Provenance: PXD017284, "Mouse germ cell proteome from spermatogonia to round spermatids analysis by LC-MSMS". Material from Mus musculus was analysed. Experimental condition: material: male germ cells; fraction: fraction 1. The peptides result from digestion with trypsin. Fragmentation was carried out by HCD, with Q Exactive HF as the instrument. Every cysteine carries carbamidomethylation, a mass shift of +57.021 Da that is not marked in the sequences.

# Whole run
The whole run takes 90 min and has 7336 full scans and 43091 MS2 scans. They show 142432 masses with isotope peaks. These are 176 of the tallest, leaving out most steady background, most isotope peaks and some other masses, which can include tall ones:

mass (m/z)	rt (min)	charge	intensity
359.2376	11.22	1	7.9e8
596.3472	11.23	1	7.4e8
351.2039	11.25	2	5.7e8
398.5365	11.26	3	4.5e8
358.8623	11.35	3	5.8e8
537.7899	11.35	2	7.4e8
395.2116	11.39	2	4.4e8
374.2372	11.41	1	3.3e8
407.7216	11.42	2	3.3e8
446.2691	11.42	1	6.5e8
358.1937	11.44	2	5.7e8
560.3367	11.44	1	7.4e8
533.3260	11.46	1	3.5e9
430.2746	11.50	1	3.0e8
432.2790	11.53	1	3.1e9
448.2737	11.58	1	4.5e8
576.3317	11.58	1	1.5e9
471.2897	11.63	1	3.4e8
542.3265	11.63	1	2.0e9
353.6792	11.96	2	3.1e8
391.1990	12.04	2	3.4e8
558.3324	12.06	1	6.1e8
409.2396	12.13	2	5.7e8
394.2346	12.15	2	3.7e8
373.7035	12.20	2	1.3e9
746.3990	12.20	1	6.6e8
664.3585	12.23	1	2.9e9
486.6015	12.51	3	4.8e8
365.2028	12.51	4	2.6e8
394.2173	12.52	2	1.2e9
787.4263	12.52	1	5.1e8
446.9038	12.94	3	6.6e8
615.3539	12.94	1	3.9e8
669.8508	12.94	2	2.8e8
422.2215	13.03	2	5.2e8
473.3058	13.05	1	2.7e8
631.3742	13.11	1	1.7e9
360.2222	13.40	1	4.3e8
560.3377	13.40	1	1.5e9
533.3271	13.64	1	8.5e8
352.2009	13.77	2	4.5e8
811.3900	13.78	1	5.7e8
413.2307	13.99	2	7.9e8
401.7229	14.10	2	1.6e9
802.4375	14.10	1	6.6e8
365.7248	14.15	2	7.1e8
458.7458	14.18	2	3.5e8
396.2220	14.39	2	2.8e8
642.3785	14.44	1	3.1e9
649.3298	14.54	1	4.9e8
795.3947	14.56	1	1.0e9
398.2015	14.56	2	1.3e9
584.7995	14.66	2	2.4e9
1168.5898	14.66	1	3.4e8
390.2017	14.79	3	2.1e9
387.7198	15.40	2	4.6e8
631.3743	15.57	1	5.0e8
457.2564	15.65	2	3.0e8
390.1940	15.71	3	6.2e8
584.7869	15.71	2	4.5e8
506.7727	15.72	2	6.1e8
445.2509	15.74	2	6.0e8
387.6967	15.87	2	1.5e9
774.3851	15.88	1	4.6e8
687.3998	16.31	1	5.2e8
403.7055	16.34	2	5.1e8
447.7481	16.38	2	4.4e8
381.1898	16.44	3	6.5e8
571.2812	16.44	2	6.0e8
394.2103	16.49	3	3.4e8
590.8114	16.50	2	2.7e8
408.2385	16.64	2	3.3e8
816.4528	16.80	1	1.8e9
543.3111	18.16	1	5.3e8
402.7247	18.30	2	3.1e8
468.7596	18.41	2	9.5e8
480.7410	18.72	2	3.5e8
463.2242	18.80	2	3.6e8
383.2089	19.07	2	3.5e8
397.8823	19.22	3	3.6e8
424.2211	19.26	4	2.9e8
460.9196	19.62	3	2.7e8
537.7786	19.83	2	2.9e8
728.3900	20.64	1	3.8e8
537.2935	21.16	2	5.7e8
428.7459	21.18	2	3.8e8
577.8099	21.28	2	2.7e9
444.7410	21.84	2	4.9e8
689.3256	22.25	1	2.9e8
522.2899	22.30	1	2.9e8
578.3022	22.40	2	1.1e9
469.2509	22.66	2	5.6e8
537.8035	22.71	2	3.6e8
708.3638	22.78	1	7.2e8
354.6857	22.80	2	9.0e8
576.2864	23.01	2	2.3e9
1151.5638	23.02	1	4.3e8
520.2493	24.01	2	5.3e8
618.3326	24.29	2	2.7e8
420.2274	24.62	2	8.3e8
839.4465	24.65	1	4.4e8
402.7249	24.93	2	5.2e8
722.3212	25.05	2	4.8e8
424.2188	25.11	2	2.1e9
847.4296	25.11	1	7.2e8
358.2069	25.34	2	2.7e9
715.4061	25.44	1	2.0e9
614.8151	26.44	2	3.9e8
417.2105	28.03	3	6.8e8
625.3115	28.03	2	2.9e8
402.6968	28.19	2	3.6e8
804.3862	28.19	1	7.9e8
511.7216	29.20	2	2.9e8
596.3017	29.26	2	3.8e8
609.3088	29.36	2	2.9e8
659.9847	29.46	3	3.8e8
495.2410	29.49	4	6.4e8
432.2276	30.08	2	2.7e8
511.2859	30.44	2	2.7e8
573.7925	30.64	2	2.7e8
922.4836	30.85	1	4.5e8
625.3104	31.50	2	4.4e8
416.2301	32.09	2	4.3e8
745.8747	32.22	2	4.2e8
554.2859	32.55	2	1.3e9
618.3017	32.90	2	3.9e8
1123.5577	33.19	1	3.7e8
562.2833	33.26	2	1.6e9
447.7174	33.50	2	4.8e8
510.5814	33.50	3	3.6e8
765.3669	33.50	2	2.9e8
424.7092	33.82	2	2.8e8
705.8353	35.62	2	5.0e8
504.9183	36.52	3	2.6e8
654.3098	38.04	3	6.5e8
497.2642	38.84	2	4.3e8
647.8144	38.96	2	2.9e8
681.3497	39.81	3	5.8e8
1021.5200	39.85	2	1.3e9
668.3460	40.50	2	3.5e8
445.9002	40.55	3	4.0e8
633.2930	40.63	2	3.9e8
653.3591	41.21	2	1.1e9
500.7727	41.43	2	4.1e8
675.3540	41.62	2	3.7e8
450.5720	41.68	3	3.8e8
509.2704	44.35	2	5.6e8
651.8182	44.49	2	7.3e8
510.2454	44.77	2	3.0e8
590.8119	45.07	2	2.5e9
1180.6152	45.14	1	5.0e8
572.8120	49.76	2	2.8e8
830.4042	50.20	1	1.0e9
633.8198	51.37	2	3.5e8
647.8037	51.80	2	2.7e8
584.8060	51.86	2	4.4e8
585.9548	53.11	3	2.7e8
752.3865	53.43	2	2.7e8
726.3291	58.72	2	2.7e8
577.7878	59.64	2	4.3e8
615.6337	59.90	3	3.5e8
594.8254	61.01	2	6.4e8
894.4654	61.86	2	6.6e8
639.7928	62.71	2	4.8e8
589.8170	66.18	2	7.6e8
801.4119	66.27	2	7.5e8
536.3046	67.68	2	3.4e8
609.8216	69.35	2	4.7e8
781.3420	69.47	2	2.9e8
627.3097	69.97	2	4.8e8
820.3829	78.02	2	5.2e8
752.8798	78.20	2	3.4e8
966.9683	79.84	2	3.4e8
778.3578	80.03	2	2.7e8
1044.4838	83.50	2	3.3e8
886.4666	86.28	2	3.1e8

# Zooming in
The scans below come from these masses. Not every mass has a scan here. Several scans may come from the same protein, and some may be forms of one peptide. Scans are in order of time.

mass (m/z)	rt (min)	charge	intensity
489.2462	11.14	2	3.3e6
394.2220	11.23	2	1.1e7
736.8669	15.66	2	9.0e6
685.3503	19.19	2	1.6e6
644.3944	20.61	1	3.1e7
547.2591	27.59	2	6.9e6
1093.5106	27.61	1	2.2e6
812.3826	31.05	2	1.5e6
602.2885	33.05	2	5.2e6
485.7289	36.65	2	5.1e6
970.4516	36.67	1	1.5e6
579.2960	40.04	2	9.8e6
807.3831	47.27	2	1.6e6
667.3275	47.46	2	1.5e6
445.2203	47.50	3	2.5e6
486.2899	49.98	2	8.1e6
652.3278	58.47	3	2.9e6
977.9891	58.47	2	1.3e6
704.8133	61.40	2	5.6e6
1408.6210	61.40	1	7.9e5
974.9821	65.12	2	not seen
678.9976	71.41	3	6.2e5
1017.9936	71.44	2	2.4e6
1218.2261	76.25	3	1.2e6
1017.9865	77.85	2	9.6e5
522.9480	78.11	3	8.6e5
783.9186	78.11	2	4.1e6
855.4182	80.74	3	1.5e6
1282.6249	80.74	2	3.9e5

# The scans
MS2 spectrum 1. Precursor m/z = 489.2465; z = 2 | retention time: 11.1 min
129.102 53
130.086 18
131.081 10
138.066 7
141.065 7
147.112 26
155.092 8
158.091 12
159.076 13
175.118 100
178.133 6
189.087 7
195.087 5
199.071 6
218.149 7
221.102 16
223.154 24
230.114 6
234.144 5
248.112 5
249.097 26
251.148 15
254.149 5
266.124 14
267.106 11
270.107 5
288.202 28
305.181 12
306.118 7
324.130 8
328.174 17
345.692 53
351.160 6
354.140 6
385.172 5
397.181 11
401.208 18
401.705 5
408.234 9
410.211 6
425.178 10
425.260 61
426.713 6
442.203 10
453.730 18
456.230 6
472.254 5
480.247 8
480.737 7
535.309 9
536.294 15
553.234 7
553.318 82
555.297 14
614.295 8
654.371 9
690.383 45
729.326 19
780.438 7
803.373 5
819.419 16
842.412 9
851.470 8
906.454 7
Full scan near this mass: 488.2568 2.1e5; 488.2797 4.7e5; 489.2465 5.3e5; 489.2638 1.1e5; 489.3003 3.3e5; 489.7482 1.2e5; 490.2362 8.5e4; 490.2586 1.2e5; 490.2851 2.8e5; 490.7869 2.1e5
Peak assignments: 175.118 -> y1 | 288.202 -> y2 | 425.260 -> y3 | 553.318 -> y4 | 690.383 -> y5 | 345.692 -> y5(2+) | 819.419 -> y6 | 410.211 -> y6(2+) | 906.454 -> y7 | 453.730 -> y7(2+) | 159.076 -> b2 | 425.178 -> b4 | 553.234 -> b5 | 803.373 -> b7 | 158.091 -> y1-NH3 | 408.234 -> y3-NH3 | 535.309 -> y4-H2O | 536.294 -> y4-NH3 | 401.208 -> y6-H2O(2+) | 141.065 -> b2-H2O | 270.107 -> b3-H2O | 131.081 -> a2 | 397.181 -> a4 | 480.247 -> precursor-H2O(2+) | 480.737 -> precursor-NH3(2+) | 223.154 -> internal HI-CO | 249.097 -> internal EH-H2O | 251.148 -> internal HI | 266.124 -> internal HQ | 267.106 -> internal EH | 354.140 -> internal SEH
Best match: ASEHQHIR
Reliability: 99%

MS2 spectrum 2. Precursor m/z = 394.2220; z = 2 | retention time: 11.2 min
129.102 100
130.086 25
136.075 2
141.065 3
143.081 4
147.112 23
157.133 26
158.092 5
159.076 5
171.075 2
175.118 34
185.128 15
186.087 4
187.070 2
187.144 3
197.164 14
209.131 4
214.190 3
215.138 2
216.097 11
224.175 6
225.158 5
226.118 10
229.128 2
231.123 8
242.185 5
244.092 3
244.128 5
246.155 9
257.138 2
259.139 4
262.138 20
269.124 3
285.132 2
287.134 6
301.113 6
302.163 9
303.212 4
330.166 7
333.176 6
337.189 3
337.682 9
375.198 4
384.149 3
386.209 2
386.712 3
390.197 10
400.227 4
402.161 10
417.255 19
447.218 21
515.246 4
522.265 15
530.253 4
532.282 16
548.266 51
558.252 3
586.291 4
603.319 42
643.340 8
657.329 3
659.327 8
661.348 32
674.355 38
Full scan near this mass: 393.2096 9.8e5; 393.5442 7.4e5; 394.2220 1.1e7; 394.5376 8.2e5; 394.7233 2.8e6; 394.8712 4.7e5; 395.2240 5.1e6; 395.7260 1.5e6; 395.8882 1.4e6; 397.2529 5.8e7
Peak assignments: 175.118 -> y1 | 303.212 -> y2 | 417.255 -> y3 | 532.282 -> y4 | 603.319 -> y5 | 302.163 -> y5(2+) | 674.355 -> y6 | 337.682 -> y6(2+) | 185.128 -> b2 | 158.092 -> y1-NH3 | 400.227 -> y3-NH3 | 586.291 -> y5-NH3 | 657.329 -> y6-NH3 | 157.133 -> a2 | 301.113 -> internal ADN
Best match: LAADNKR
Reliability: 99%

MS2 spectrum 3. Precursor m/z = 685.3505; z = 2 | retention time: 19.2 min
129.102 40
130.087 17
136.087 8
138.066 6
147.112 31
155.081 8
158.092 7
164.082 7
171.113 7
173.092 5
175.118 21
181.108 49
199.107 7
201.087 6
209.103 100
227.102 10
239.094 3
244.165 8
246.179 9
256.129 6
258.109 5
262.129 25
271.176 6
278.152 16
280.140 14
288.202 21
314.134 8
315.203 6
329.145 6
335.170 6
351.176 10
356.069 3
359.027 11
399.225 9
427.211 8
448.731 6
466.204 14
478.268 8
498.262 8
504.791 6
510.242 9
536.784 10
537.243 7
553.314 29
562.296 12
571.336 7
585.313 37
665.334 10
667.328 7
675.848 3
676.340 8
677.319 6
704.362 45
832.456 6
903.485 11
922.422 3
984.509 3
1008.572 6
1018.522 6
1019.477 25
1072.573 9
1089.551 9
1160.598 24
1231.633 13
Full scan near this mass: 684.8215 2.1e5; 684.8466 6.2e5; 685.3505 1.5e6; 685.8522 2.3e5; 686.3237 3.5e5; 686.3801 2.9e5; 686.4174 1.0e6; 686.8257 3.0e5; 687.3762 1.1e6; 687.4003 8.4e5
Peak assignments: 147.112 -> y1 | 278.152 -> y2 | 478.268 -> y4 | 704.362 -> y6 | 832.456 -> y7 | 1018.522 -> y9 | 1089.551 -> y10 | 1160.598 -> y11 | 1231.633 -> y12 | 209.103 -> b2 | 280.140 -> b3 | 351.176 -> b4 | 466.204 -> b5 | 537.243 -> b6 | 665.334 -> b7 | 129.102 -> y1-H2O | 130.087 -> y1-NH3 | 262.129 -> b3-H2O | 181.108 -> a2 | 675.848 -> precursor-H2O(2+) | 676.340 -> precursor-NH3(2+) | 199.107 -> internal PE-CO | 227.102 -> internal PE | 258.109 -> internal AAD | 314.134 -> internal PES | 329.145 -> internal AAAD
Best match: HAAADAKPESLMK selected as M+1
Reliability: 99%

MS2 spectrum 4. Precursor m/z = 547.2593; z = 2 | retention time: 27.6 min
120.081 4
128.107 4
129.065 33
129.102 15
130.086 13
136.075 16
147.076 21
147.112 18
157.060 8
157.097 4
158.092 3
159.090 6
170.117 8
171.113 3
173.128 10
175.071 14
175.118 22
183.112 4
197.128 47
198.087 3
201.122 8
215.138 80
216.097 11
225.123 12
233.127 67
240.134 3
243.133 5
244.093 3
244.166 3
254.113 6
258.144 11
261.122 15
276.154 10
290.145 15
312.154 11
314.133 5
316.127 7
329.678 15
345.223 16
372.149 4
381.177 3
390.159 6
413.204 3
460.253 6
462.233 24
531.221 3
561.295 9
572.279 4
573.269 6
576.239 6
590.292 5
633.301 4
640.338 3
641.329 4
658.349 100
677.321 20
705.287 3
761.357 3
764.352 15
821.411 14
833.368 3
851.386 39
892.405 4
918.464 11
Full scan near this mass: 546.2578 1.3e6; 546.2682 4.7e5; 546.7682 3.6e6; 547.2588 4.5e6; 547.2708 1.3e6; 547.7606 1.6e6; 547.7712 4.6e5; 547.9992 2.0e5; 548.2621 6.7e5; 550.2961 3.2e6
Peak assignments: 147.112 -> y1 | 276.154 -> y2 | 462.233 -> y3 | 590.292 -> y4 | 677.321 -> y5 | 764.352 -> y6 | 851.386 -> y7 | 243.133 -> b2 | 129.102 -> y1-H2O | 130.086 -> y1-NH3 | 258.144 -> y2-H2O | 572.279 -> y4-H2O | 573.269 -> y4-NH3 | 833.368 -> y7-H2O | 225.123 -> b2-H2O | 312.154 -> b3-H2O | 215.138 -> a2 | 390.159 -> internal SSSQ | 531.221 -> internal SQWE | 159.090 -> imm. W
Best match: EISSSQWEK
Reliability: 99%

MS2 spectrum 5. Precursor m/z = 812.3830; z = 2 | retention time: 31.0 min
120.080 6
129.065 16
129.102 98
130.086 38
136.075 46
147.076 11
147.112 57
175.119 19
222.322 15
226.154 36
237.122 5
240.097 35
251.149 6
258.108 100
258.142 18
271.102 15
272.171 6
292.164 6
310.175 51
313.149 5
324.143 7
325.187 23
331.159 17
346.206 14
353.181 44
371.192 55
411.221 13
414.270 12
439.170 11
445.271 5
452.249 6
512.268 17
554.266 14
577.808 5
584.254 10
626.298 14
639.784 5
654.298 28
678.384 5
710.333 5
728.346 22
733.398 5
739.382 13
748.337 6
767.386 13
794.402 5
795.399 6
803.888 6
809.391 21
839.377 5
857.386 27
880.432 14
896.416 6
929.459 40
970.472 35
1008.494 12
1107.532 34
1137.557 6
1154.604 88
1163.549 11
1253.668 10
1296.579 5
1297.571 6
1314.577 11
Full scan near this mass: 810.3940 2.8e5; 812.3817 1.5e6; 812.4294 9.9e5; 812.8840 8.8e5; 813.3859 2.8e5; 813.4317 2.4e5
Peak assignments: 147.112 -> y1 | 310.175 -> y2 | 411.221 -> y3 | 512.268 -> y4 | 728.346 -> y6 | 857.386 -> y7 | 970.472 -> y8 | 1107.532 -> y9 | 554.266 -> y9(2+) | 748.337 -> y12(2+) | 331.159 -> b3 | 654.298 -> b5 | 767.386 -> b6 | 896.416 -> b7 | 1314.577 -> b11 | 129.102 -> y1-H2O | 130.086 -> y1-NH3 | 292.164 -> y2-H2O | 710.333 -> y6-H2O | 839.377 -> y7-H2O | 313.149 -> b3-H2O | 1296.579 -> b11-H2O | 1297.571 -> b11-NH3 | 626.298 -> a5 | 739.382 -> a6 | 439.170 -> internal DWH | 136.075 -> imm. Y
Best match: KSDWHIESETTYK
Reliability: 99%

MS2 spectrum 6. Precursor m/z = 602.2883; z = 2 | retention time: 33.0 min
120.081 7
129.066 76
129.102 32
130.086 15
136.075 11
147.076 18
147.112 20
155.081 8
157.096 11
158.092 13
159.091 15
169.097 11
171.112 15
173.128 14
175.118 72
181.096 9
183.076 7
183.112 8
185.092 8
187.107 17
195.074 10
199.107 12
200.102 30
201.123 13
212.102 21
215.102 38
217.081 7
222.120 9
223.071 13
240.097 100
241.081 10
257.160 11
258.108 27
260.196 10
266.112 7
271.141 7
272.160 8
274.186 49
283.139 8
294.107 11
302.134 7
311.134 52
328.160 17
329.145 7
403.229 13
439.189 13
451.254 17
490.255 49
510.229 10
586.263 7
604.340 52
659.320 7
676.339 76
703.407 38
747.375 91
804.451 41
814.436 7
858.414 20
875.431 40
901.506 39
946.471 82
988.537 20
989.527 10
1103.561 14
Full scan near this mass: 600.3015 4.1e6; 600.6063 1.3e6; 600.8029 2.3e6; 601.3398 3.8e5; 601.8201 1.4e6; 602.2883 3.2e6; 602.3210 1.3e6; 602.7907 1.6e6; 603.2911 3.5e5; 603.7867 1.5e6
Peak assignments: 175.118 -> y1 | 274.186 -> y2 | 403.229 -> y3 | 490.255 -> y4 | 676.339 -> y5 | 747.375 -> y6 | 875.431 -> y7 | 946.471 -> y8 | 258.108 -> b2 | 329.145 -> b3 | 158.092 -> y1-NH3 | 257.160 -> y2-NH3 | 858.414 -> y7-NH3 | 240.097 -> b2-H2O | 241.081 -> b2-NH3 | 311.134 -> b3-H2O | 439.189 -> b4-H2O | 510.229 -> b5-H2O | 200.102 -> internal QA | 217.081 -> internal SE | 271.141 -> internal AQA | 328.160 -> internal QAQ | 159.091 -> imm. W
Best match: EQAQAWSEVR
Reliability: 99%

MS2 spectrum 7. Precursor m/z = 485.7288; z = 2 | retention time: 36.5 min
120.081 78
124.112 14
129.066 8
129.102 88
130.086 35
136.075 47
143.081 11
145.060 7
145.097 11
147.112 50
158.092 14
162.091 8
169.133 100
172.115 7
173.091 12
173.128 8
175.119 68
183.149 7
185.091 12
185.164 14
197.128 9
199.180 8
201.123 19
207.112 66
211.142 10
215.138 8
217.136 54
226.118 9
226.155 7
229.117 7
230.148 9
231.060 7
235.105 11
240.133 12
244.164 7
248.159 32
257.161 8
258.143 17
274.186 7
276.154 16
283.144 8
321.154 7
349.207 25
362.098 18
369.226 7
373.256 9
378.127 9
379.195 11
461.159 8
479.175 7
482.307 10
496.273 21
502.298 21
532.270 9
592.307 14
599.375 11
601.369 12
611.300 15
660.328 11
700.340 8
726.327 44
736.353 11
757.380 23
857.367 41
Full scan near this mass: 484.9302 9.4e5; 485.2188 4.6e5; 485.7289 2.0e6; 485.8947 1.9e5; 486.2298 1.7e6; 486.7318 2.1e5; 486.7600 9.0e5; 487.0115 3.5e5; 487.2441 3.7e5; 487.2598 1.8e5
Peak assignments: 147.112 -> y1 | 248.159 -> y2 | 349.207 -> y3 | 496.273 -> y4 | 611.300 -> y5 | 726.327 -> y6 | 857.367 -> y7 | 129.102 -> y1-H2O | 130.086 -> y1-NH3 | 230.148 -> y2-H2O | 217.136 -> a2 | 362.098 -> internal MDD | 378.127 -> internal DDF | 479.175 -> internal DDFT | 120.081 -> imm. F
Best match: IMDDFTTK
Reliability: 99%

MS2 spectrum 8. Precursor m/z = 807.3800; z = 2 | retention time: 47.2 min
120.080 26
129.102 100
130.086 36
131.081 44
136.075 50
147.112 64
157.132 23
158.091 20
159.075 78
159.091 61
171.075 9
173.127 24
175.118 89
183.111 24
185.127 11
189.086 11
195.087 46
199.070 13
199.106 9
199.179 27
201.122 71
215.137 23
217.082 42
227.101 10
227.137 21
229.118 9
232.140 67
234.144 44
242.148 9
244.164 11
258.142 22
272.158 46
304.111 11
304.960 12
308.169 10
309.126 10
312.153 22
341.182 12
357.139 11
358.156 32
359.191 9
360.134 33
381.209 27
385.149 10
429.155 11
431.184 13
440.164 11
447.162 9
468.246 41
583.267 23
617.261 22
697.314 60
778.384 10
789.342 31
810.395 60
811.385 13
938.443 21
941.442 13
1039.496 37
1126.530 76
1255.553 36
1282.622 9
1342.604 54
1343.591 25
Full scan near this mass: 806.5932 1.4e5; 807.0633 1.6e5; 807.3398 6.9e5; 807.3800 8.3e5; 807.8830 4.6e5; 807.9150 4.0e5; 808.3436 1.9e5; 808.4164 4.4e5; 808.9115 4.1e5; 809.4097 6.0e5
Peak assignments: 147.112 -> y1 | 234.144 -> y2 | 381.209 -> y3 | 468.246 -> y4 | 583.267 -> y5 | 697.314 -> y6 | 810.395 -> y7 | 938.443 -> y8 | 1039.496 -> y9 | 1126.530 -> y10 | 1255.553 -> y11 | 1342.604 -> y12 | 159.075 -> b2 | 272.158 -> b3 | 359.191 -> b4 | 129.102 -> y1-H2O | 130.086 -> y1-NH3 | 341.182 -> b4-H2O | 131.081 -> a2 | 244.164 -> a3 | 157.132 -> internal AL-CO | 171.075 -> internal ST-H2O | 173.127 -> internal LS-CO | 183.111 -> internal LS-H2O | 185.127 -> internal AL | 189.086 -> internal ST | 199.070 -> internal SE-H2O | 201.122 -> internal LS | 217.082 -> internal SE | 242.148 -> internal QL | 304.111 -> internal SES | 120.080 -> imm. F
Best match: SALSESTQLNDSFSK
Reliability: 99%

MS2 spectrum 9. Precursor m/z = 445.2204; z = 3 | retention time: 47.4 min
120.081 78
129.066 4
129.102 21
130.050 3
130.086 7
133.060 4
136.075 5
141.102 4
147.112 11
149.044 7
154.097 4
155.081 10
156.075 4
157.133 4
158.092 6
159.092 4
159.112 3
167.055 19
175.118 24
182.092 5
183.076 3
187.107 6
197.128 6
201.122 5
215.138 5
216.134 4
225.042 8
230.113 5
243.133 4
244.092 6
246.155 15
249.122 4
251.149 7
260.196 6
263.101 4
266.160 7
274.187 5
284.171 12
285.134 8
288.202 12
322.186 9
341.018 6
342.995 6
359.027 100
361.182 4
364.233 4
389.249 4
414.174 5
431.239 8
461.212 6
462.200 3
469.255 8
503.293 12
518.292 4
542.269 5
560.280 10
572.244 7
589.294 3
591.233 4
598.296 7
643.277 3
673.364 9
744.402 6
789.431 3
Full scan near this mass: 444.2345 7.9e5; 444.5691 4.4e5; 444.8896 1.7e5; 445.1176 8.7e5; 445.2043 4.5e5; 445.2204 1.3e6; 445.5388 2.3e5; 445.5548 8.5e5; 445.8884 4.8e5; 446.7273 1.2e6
Peak assignments: 147.112 -> y1 | 284.171 -> y2 | 431.239 -> y3 | 560.280 -> y4 | 673.364 -> y5 | 744.402 -> y6 | 462.200 -> b4 | 129.102 -> y1-H2O | 130.086 -> y1-NH3 | 266.160 -> y2-H2O | 542.269 -> y4-H2O | 182.092 -> b2-H2O | 183.076 -> b2-NH3 | 572.244 -> b5-H2O | 643.277 -> b6-H2O | 414.174 -> internal EFH | 120.081 -> imm. F
Best match: QAFDQALEFHK
Reliability: 99%

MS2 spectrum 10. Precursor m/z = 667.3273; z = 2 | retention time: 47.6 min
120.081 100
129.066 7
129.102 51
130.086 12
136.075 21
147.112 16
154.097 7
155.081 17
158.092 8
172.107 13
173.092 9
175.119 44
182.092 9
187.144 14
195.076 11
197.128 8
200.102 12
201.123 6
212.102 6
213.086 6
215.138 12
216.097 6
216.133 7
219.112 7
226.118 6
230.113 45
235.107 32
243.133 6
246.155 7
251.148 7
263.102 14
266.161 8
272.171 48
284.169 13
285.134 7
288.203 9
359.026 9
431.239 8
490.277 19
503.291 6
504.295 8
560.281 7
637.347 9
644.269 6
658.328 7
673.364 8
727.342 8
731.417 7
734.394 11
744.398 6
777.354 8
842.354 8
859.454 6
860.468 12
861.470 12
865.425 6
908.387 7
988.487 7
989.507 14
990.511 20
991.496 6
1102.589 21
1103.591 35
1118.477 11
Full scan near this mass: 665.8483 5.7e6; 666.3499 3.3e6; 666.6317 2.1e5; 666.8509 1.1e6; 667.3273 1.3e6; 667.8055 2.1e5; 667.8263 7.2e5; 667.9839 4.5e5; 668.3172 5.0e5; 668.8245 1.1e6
Same neutral mass as scan 9, at another charge and at about the same time. Recurring here: scan 9's y1, y2, y3, y4, y5 and y6.
Peak assignments: 147.112 -> y1 | 284.169 -> y2 | 431.239 -> y3 | 560.281 -> y4 | 673.364 -> y5 | 744.398 -> y6 | 200.102 -> b2 | 129.102 -> y1-H2O | 130.086 -> y1-NH3 | 266.161 -> y2-H2O | 182.092 -> b2-H2O | 644.269 -> b6-NH3 | 172.107 -> a2 | 658.328 -> precursor-H2O(2+) | 120.081 -> imm. F
Best match: QAFDQALEFHK
Reliability: 99%

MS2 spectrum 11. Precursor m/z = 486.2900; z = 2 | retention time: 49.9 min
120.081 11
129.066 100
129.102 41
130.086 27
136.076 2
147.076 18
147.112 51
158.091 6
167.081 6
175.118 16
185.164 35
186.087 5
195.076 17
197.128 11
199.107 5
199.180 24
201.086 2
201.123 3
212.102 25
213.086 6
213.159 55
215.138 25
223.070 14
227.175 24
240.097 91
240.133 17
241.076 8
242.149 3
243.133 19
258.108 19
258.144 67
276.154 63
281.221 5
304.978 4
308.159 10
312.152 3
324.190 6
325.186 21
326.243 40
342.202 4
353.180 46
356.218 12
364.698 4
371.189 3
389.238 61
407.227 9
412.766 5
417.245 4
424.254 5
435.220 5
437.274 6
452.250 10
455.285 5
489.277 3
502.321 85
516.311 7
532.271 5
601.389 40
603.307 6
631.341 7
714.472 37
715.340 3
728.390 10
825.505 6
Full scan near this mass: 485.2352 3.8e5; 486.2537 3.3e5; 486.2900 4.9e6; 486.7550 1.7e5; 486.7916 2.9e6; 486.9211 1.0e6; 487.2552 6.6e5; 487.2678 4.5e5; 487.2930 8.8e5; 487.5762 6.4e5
Peak assignments: 147.112 -> y1 | 276.154 -> y2 | 389.238 -> y3 | 502.321 -> y4 | 601.389 -> y5 | 714.472 -> y6 | 258.108 -> b2 | 371.189 -> b3 | 129.102 -> y1-H2O | 130.086 -> y1-NH3 | 258.144 -> y2-H2O | 825.505 -> y7-NH3 | 412.766 -> y7-H2O(2+) | 240.097 -> b2-H2O | 353.180 -> b3-H2O | 452.250 -> b4-H2O | 185.164 -> internal LV-CO | 199.180 -> internal LL-CO | 213.159 -> internal LV | 227.175 -> internal LL | 242.149 -> internal QL | 326.243 -> internal LVL | 356.218 -> internal LLE | 455.285 -> internal VLLE
Best match: EQLVLLEK
Reliability: 80%
Lower-ranked matches: EQLVLIEK (confidence 15%)
Apparently also in the isolation window: ELPDVLER/2 at m/z 485.76, with 175.118 -> y1 | 243.133 -> b2 | 417.245 -> y3 | 516.311 -> y4 | 631.341 -> y5 | 728.390 -> y6

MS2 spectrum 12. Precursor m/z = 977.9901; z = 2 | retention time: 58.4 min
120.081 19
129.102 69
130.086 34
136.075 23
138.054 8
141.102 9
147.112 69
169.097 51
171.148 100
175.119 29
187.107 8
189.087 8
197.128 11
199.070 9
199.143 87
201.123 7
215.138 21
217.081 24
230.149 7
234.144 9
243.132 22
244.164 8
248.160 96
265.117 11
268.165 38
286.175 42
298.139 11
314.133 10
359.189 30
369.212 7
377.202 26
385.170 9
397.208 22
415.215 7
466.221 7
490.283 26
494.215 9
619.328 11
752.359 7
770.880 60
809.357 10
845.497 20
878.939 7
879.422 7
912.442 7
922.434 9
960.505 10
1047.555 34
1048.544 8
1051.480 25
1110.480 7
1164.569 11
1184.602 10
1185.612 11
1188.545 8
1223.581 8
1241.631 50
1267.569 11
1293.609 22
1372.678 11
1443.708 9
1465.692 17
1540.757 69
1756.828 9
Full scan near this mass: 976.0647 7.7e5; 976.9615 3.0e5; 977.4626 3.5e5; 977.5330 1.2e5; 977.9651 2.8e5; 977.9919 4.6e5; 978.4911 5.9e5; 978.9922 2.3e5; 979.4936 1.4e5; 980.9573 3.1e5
Peak assignments: 147.112 -> y1 | 248.160 -> y2 | 377.202 -> y3 | 490.283 -> y4 | 619.328 -> y5 | 845.497 -> y7 | 1047.555 -> y9 | 1184.602 -> y10 | 1241.631 -> y11 | 1372.678 -> y12 | 1443.708 -> y13 | 1540.757 -> y14 | 770.880 -> y14(2+) | 1756.828 -> y16 | 199.143 -> b2 | 286.175 -> b3 | 415.215 -> b4 | 1110.480 -> b11 | 1223.581 -> b12 | 1465.692 -> b14 | 129.102 -> y1-H2O | 130.086 -> y1-NH3 | 230.149 -> y2-H2O | 359.189 -> y3-H2O | 268.165 -> b3-H2O | 397.208 -> b4-H2O | 171.148 -> a2 | 141.102 -> internal PA-CO | 169.097 -> internal PA | 187.107 -> internal VS | 189.087 -> internal SE-CO | 199.070 -> internal SE-H2O | 215.138 -> internal LE-CO | 217.081 -> internal SE | 243.132 -> internal LE | 298.139 -> internal EPA | 314.133 -> internal SEP | 385.170 -> internal SEPA | 494.215 -> internal PAMGH | 1185.612 -> y10 M+1
Best match: VVSEPAMGHSDLLELETK
Reliability: 99%

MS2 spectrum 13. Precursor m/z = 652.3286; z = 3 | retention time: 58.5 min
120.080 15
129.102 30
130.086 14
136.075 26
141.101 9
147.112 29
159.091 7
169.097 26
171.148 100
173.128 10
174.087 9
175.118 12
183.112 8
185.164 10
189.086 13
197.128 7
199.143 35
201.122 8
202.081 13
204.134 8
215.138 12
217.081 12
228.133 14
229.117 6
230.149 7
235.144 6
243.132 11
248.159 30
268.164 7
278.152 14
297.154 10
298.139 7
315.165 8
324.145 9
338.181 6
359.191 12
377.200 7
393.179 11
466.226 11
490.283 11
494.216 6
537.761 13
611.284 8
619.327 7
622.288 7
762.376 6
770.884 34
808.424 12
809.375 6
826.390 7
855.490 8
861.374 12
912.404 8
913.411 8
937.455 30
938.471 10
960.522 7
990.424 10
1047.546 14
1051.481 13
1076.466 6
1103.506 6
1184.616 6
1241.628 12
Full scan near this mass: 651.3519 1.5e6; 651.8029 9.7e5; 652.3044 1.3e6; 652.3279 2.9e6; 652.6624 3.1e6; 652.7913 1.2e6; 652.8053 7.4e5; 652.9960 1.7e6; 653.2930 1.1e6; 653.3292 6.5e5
The same neutral mass as scan 12, at another charge and at about the same time. Recurring here: scan 12's y2, y3, y4, y5, y9, y10, y11 and y14(2+).
Peak assignments: 147.112 -> y1 | 248.159 -> y2 | 377.200 -> y3 | 490.283 -> y4 | 619.327 -> y5 | 960.522 -> y8 | 1047.546 -> y9 | 1184.616 -> y10 | 1241.628 -> y11 | 770.884 -> y14(2+) | 199.143 -> b2 | 129.102 -> y1-H2O | 130.086 -> y1-NH3 | 230.149 -> y2-H2O | 359.191 -> y3-H2O | 762.376 -> y14-NH3(2+) | 826.390 -> y15-H2O(2+) | 268.164 -> b3-H2O | 171.148 -> a2 | 141.101 -> internal PA-CO | 169.097 -> internal PA | 189.086 -> internal SE-CO | 201.122 -> internal DL-CO | 215.138 -> internal LE-CO | 217.081 -> internal SE | 229.117 -> internal DL | 243.132 -> internal LE | 298.139 -> internal EPA | 494.216 -> internal PAMGH
Best match: VVSEPAMGHSDLLELETK
Reliability: 99%

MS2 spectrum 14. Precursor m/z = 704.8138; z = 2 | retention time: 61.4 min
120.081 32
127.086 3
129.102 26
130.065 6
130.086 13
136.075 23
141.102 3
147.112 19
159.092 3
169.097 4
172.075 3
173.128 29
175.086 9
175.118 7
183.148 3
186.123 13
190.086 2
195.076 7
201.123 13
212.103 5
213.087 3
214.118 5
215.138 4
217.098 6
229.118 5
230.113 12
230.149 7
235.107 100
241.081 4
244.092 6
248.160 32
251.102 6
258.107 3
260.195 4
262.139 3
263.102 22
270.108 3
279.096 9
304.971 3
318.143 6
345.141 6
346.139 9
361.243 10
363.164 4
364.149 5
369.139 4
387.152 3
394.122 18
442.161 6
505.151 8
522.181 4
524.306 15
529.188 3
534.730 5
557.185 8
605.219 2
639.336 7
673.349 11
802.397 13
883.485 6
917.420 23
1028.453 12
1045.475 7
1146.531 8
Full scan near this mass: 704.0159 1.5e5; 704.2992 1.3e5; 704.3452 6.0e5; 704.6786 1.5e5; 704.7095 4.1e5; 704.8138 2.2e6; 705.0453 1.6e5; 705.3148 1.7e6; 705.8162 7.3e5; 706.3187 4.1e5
Peak assignments: 147.112 -> y1 | 248.160 -> y2 | 361.243 -> y3 | 524.306 -> y4 | 639.336 -> y5 | 802.397 -> y6 | 917.420 -> y7 | 1045.475 -> y8 | 1146.531 -> y9 | 263.102 -> b2 | 364.149 -> b3 | 129.102 -> y1-H2O | 130.086 -> y1-NH3 | 230.149 -> y2-H2O | 1028.453 -> y8-NH3 | 346.139 -> b3-H2O | 235.107 -> a2 | 212.103 -> internal TQ-H2O | 215.138 -> internal IT | 230.113 -> internal TQ | 244.092 -> internal QD | 251.102 -> internal DY-CO | 279.096 -> internal DY | 345.141 -> internal TQD | 394.122 -> internal DYD | 442.161 -> internal YDY | 522.181 -> internal QDYD | 557.185 -> internal DYDY | 120.081 -> imm. F | 136.075 -> imm. Y
Best match: DFTQDYDYITK
Reliability: 99%

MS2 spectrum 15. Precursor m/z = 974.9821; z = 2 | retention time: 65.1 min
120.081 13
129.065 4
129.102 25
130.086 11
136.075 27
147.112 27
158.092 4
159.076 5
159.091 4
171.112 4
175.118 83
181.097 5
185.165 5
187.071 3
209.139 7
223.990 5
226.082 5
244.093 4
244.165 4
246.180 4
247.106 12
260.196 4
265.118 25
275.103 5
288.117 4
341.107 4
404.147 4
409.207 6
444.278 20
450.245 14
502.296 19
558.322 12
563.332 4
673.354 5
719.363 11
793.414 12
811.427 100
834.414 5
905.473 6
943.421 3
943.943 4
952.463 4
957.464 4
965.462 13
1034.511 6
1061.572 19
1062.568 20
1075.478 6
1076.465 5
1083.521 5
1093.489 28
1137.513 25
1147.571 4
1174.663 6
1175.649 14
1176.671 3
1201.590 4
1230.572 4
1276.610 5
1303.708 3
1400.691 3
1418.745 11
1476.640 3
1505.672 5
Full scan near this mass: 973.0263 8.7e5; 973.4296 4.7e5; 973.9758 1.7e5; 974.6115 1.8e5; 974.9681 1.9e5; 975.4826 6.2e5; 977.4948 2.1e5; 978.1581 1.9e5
Peak assignments: 147.112 -> y1 | 246.180 -> y2 | 444.278 -> y4 | 558.322 -> y5 | 673.354 -> y6 | 1230.572 -> y10 | 1400.691 -> y12 | 719.363 -> b7 | 1147.571 -> b10 | 1276.610 -> b11 | 1505.672 -> b13 | 129.102 -> y1-H2O | 130.086 -> y1-NH3 | 120.081 -> imm. F | 159.091 -> imm. W
Best match: KGFSEGLWEIEN[Deamidated]NPTVK
Reliability: 98%

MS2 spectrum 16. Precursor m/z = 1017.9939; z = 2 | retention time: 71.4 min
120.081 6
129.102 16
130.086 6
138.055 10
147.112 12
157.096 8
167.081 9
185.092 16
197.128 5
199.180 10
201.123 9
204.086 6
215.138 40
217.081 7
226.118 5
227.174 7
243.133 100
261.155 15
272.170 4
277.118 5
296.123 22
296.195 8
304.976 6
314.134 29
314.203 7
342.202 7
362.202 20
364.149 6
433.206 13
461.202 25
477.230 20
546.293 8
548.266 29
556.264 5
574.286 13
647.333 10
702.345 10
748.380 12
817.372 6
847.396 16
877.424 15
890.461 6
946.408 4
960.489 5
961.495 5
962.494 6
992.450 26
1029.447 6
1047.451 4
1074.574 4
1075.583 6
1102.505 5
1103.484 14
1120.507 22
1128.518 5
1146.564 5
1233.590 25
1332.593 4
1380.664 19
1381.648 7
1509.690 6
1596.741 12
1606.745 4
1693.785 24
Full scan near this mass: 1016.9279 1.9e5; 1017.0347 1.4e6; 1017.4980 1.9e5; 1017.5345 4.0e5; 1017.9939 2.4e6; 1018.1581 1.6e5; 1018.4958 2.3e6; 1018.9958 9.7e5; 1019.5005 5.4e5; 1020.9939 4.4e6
Peak assignments: 147.112 -> y1 | 261.155 -> y2 | 362.202 -> y3 | 477.230 -> y4 | 548.266 -> y5 | 647.333 -> y6 | 748.380 -> y7 | 877.424 -> y8 | 992.450 -> y9 | 1120.507 -> y10 | 1233.590 -> y11 | 1380.664 -> y12 | 1509.690 -> y13 | 1596.741 -> y14 | 1693.785 -> y15 | 847.396 -> y15(2+) | 243.133 -> b2 | 342.202 -> b3 | 129.102 -> y1-H2O | 130.086 -> y1-NH3 | 1102.505 -> y10-H2O | 1103.484 -> y10-NH3 | 215.138 -> a2 | 314.203 -> a3 | 157.096 -> internal PS-CO | 167.081 -> internal PS-H2O | 185.092 -> internal PS | 197.128 -> internal VP | 201.123 -> internal TV | 217.081 -> internal SE | 277.118 -> internal EF | 296.123 -> internal PSE-H2O | 314.134 -> internal PSE | 364.149 -> internal SEF | 461.202 -> internal PSEF | 574.286 -> internal PSEFL | 702.345 -> internal PSEFLQ | 120.081 -> imm. F
Best match: LEVPSEFLQDETVADTNK
Reliability: 99%

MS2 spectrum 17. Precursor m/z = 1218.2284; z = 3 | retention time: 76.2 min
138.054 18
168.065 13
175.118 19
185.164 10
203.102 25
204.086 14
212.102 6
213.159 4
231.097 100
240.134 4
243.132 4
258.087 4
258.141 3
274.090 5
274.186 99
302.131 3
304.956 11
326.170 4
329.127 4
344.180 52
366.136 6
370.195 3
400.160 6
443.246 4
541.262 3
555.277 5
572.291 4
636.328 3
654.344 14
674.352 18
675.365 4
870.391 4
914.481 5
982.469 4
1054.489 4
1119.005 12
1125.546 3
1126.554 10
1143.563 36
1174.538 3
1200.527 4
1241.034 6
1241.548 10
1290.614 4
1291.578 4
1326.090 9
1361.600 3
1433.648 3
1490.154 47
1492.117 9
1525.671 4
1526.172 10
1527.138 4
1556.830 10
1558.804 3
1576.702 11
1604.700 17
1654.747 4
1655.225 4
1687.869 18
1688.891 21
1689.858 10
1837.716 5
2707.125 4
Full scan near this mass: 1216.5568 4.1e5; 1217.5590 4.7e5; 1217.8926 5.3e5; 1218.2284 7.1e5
Peak assignments: 175.118 -> y1 | 274.186 -> y2 | 674.352 -> y5 | 1143.563 -> y10 | 572.291 -> y10(2+) | 1054.489 -> y20(2+) | 1119.005 -> y21(2+) | 1241.034 -> y23(2+) | 1326.090 -> y25(2+) | 1361.600 -> y26(2+) | 1490.154 -> y28(2+) | 1525.671 -> y29(2+) | 1604.700 -> y31(2+) | 231.097 -> b2 | 344.180 -> b3 | 443.246 -> b4 | 1125.546 -> y10-H2O | 1126.554 -> y10-NH3 | 1241.548 -> y11-NH3 | 326.170 -> b3-H2O | 654.344 -> b7-H2O | 982.469 -> b10-H2O | 203.102 -> a2 | 185.164 -> internal IV-CO | 213.159 -> internal IV | 240.134 -> internal VGT-H2O | 243.132 -> internal EI | 258.087 -> internal PC | 258.141 -> internal VGT | 329.127 -> internal APC | 400.160 -> internal APCA | 1526.172 -> y29(2+) M+1
Best match: TEIVGTAPCAAVEDEASTSFEGLGDGLSPDREDVR selected as M+2
Reliability: 90%

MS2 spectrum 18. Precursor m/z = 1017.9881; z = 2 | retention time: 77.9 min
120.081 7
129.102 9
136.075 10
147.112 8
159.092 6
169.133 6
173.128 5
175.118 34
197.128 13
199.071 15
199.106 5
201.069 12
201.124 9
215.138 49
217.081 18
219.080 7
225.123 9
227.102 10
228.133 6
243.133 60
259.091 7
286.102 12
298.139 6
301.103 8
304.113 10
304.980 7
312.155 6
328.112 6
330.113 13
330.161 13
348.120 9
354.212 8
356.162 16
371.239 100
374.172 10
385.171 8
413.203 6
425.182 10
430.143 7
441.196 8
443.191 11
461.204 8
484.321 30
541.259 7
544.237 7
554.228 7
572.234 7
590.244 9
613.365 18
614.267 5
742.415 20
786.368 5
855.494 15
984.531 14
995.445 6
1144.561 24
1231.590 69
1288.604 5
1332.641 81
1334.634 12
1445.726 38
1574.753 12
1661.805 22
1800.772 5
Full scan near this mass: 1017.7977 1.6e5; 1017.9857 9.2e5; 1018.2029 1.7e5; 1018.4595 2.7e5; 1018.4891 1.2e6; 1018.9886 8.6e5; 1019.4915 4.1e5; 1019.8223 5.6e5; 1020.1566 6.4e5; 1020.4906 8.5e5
Peak assignments: 175.118 -> y1 | 371.239 -> y3 | 484.321 -> y4 | 613.365 -> y5 | 742.415 -> y6 | 855.494 -> y7 | 984.531 -> y8 | 1144.561 -> y9 | 1231.590 -> y10 | 1332.641 -> y11 | 1445.726 -> y12 | 1574.753 -> y13 | 1661.805 -> y14 | 243.133 -> b2 | 374.172 -> b3 | 461.204 -> b4 | 590.244 -> b5 | 354.212 -> y3-NH3 | 225.123 -> b2-H2O | 356.162 -> b3-H2O | 443.191 -> b4-H2O | 572.234 -> b5-H2O | 786.368 -> b7-H2O | 215.138 -> a2 | 169.133 -> internal PV-CO | 197.128 -> internal PV | 199.071 -> internal SE-H2O | 201.069 -> internal MS-H2O | 217.081 -> internal SE | 219.080 -> internal MS | 259.091 -> internal EE | 330.113 -> internal MSE-H2O | 348.120 -> internal MSE
Best match: ELMSELTSCELEEIPVR
Reliability: 99%

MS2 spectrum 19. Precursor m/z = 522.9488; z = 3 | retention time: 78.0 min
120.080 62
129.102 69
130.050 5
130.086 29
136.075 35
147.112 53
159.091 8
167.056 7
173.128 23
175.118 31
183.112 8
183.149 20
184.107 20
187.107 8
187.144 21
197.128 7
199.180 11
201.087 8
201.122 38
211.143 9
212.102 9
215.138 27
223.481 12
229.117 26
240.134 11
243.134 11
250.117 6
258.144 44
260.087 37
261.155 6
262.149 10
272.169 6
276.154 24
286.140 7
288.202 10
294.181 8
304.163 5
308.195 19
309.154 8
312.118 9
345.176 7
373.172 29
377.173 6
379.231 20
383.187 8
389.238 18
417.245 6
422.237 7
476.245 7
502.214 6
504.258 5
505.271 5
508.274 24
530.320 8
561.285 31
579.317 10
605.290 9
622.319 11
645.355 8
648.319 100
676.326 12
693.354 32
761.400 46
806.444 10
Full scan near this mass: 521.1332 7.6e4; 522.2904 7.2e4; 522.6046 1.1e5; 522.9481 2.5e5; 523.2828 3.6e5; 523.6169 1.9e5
Peak assignments: 147.112 -> y1 | 276.154 -> y2 | 389.238 -> y3 | 504.258 -> y4 | 561.285 -> y5 | 648.319 -> y6 | 761.400 -> y7 | 212.102 -> b2 | 309.154 -> b3 | 422.237 -> b4 | 622.319 -> b6 | 693.354 -> b7 | 806.444 -> b8 | 129.102 -> y1-H2O | 130.086 -> y1-NH3 | 258.144 -> y2-H2O | 476.245 -> b5-NH3 | 605.290 -> b6-NH3 | 676.326 -> b7-NH3 | 184.107 -> a2 | 260.087 -> internal SGD | 286.140 -> internal GDL | 308.195 -> internal PPL | 373.172 -> internal LSGD | 379.231 -> internal PPLA | 508.274 -> internal PPLAE
Best match: NPPLAEALLSGDLEK
Reliability: 99%

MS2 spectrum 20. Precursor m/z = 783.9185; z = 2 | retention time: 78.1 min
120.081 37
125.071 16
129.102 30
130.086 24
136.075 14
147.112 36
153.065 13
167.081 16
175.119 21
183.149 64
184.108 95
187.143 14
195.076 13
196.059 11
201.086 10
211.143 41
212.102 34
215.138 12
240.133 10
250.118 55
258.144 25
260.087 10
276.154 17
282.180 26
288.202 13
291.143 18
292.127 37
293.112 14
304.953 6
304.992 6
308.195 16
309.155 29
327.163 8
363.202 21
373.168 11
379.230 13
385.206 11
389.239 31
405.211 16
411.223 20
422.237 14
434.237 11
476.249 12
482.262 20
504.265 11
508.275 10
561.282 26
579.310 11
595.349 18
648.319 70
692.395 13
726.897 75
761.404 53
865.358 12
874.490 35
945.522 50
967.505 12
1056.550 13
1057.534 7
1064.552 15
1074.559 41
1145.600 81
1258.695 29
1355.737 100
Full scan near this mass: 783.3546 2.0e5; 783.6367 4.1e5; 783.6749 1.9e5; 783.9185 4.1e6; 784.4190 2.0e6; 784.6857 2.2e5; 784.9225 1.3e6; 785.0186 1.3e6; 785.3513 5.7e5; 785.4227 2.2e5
The same neutral mass as scan 19, in a different charge state and at about the same time. The peaks in common include scan 19's b4, y1, y2, y3, y4, y5, y6 and y7.
Peak assignments: 147.112 -> y1 | 276.154 -> y2 | 389.239 -> y3 | 504.265 -> y4 | 561.282 -> y5 | 648.319 -> y6 | 761.404 -> y7 | 874.490 -> y8 | 945.522 -> y9 | 1074.559 -> y10 | 1145.600 -> y11 | 1258.695 -> y12 | 1355.737 -> y13 | 726.897 -> y14(2+) | 212.102 -> b2 | 309.155 -> b3 | 422.237 -> b4 | 129.102 -> y1-H2O | 130.086 -> y1-NH3 | 258.144 -> y2-H2O | 1056.550 -> y10-H2O | 1057.534 -> y10-NH3 | 195.076 -> b2-NH3 | 291.143 -> b3-H2O | 292.127 -> b3-NH3 | 405.211 -> b4-NH3 | 476.249 -> b5-NH3 | 184.108 -> a2 | 183.149 -> internal PL-CO | 201.086 -> internal AE | 211.143 -> internal PL | 260.087 -> internal SGD | 282.180 -> internal PLA | 308.195 -> internal PPL | 373.168 -> internal LSGD | 379.230 -> internal PPLA | 385.206 -> internal LAEA | 411.223 -> internal PLAE | 482.262 -> internal PLAEA | 508.275 -> internal PPLAE | 579.310 -> internal PPLAEA
Best match: NPPLAEALLSGDLEK
Reliability: 99%

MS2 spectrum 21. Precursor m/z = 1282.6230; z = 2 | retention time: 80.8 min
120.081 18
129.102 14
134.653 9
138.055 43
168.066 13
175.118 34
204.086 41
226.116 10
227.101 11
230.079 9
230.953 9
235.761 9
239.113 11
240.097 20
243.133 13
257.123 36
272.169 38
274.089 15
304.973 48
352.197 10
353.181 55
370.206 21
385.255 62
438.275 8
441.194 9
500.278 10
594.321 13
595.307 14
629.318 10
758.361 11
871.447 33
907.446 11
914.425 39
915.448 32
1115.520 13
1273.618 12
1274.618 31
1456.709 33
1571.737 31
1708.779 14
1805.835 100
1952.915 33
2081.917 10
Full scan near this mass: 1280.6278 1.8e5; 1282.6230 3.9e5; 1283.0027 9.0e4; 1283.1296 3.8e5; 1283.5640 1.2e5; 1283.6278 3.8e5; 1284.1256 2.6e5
Peak assignments: 175.118 -> y1 | 272.169 -> y2 | 385.255 -> y3 | 500.278 -> y4 | 629.318 -> y5 | 758.361 -> y6 | 871.447 -> y7 | 1115.520 -> y9 | 1456.709 -> y12 | 1571.737 -> y13 | 1708.779 -> y14 | 1805.835 -> y15 | 1952.915 -> y16 | 257.123 -> b2 | 370.206 -> b3 | 239.113 -> b2-H2O | 240.097 -> b2-NH3 | 352.197 -> b3-H2O | 353.181 -> b3-NH3 | 594.321 -> b5-H2O | 595.307 -> b5-NH3 | 1273.618 -> precursor-H2O(2+) | 243.133 -> internal LE | 120.081 -> imm. F
Best match: QQLLEFPHDLEVEDLEEDIPR
Reliability: 99%

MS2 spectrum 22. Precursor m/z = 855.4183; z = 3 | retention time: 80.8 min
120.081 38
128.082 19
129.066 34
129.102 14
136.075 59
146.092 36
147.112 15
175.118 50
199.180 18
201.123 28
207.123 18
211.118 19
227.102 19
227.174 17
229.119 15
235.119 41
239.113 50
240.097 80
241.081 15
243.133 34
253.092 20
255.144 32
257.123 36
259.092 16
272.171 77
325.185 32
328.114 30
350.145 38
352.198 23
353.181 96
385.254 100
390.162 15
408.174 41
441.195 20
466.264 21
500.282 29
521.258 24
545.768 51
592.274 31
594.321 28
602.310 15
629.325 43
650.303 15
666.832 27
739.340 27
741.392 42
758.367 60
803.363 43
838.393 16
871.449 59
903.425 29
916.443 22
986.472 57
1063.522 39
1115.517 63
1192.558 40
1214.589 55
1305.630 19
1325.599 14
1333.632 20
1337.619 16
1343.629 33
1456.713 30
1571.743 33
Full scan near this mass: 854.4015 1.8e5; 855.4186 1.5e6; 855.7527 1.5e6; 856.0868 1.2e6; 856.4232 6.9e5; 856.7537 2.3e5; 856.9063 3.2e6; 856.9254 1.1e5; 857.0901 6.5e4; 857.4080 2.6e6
The same neutral mass as scan 21, in a different charge state and at about the same time. Shared peaks include scan 21's y3, y4, y5, y6, y7, y9, y12 and y13.
Peak assignments: 175.118 -> y1 | 272.171 -> y2 | 385.254 -> y3 | 500.282 -> y4 | 629.325 -> y5 | 758.367 -> y6 | 871.449 -> y7 | 986.472 -> y8 | 1115.517 -> y9 | 1214.589 -> y10 | 1343.629 -> y11 | 1456.713 -> y12 | 1571.743 -> y13 | 903.425 -> y15(2+) | 257.123 -> b2 | 255.144 -> y2-NH3 | 239.113 -> b2-H2O | 240.097 -> b2-NH3 | 352.198 -> b3-H2O | 353.181 -> b3-NH3 | 466.264 -> b4-NH3 | 594.321 -> b5-H2O | 741.392 -> b6-H2O | 545.768 -> b9-H2O(2+) | 602.310 -> b10-H2O(2+) | 1333.632 -> b11-NH3 | 666.832 -> b11-H2O(2+) | 838.393 -> b14-H2O(2+) | 199.180 -> internal LL-CO | 201.123 -> internal DL-CO | 207.123 -> internal PH-CO | 227.174 -> internal LL | 229.119 -> internal DL | 235.119 -> internal PH | 241.081 -> internal EE-H2O | 243.133 -> internal LE | 253.092 -> internal HD | 259.092 -> internal EE | 350.145 -> internal PHD | 592.274 -> internal PHDLE | 120.081 -> imm. F
Best match: QQLLEFPHDLEVEDLEEDIPR
Reliability: 99%

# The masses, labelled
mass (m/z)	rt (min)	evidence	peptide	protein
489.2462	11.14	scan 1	ASEHQHIR	Galt
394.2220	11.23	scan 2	LAADNKR	Haus4
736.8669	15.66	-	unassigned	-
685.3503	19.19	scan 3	HAAADAKPESLMK selected as M+1	Ift81
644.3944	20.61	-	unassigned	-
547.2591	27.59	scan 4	EISSSQWEK	Orc5
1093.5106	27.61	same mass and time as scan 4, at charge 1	EISSSQWEK	Orc5
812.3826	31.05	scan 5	KSDWHIESETTYK	Sycp2
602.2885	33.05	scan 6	EQAQAWSEVR	Haus4
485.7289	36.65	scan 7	IMDDFTTK	Sycp2
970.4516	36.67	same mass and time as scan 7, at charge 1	IMDDFTTK	Sycp2
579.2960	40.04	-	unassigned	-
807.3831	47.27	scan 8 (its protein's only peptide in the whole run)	SALSESTQLNDSFSK	Kif18a (rests on one peptide)
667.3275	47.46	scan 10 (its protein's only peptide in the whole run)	QAFDQALEFHK	Arid4b (rests on one peptide)
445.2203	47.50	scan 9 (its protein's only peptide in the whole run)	QAFDQALEFHK	Arid4b (rests on one peptide)
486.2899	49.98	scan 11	EQLVLLEK (I or L uncertain)	Haus4 (or a close relative)
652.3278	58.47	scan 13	VVSEPAMGHSDLLELETK	Ift81
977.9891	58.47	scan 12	VVSEPAMGHSDLLELETK	Ift81
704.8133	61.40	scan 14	DFTQDYDYITK	Sycp2
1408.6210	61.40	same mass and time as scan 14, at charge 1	DFTQDYDYITK	Sycp2
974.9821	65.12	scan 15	KGFSEGLWEIEN[Deamidated]NPTVK	Hdgf
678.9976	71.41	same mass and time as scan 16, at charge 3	LEVPSEFLQDETVADTNK	Ift81
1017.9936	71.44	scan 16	LEVPSEFLQDETVADTNK	Ift81
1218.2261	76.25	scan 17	TEIVGTAPCAAVEDEASTSFEGLGDGLSPDREDVR selected as M+2	Ddi2
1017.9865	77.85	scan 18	ELMSELTSCELEEIPVR	Sycp2
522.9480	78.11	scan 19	NPPLAEALLSGDLEK	Ddi2
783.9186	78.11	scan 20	NPPLAEALLSGDLEK	Ddi2
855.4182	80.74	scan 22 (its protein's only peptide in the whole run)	QQLLEFPHDLEVEDLEEDIPR	Dpf1 (rests on one peptide)
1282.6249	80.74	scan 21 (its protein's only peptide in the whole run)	QQLLEFPHDLEVEDLEEDIPR	Dpf1 (rests on one peptide)

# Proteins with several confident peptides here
- Scans 2, 6 and 11: 3 peptides of HAUS augmin-like complex subunit 4 (Haus4, Q8BFT2). These scans cover residues 63-72, 222-229 and 346-352 of its 363 residues. 1 of the peptides could also come from a close relative.
- Scans 3, 12, 13 and 16: 3 peptides of Intraflagellar transport protein 81 homolog (Ift81, O35594). These scans cover residues 125-142, 252-264 and 298-315 of its 676 residues.
- Scans 5, 7, 14 and 18: 4 peptides of Synaptonemal complex protein 2 (Sycp2, Q9CUU3). These scans cover residues 697-709, 756-772, 1104-1114 and 1350-1357 of its 1500 residues.
- Scans 17, 19 and 20: 2 peptides of DNA-damage inducible protein 2 (Ddi2, A0ABA7IXF2). These scans cover residues 156-170 and 836-870 of its 1007 residues.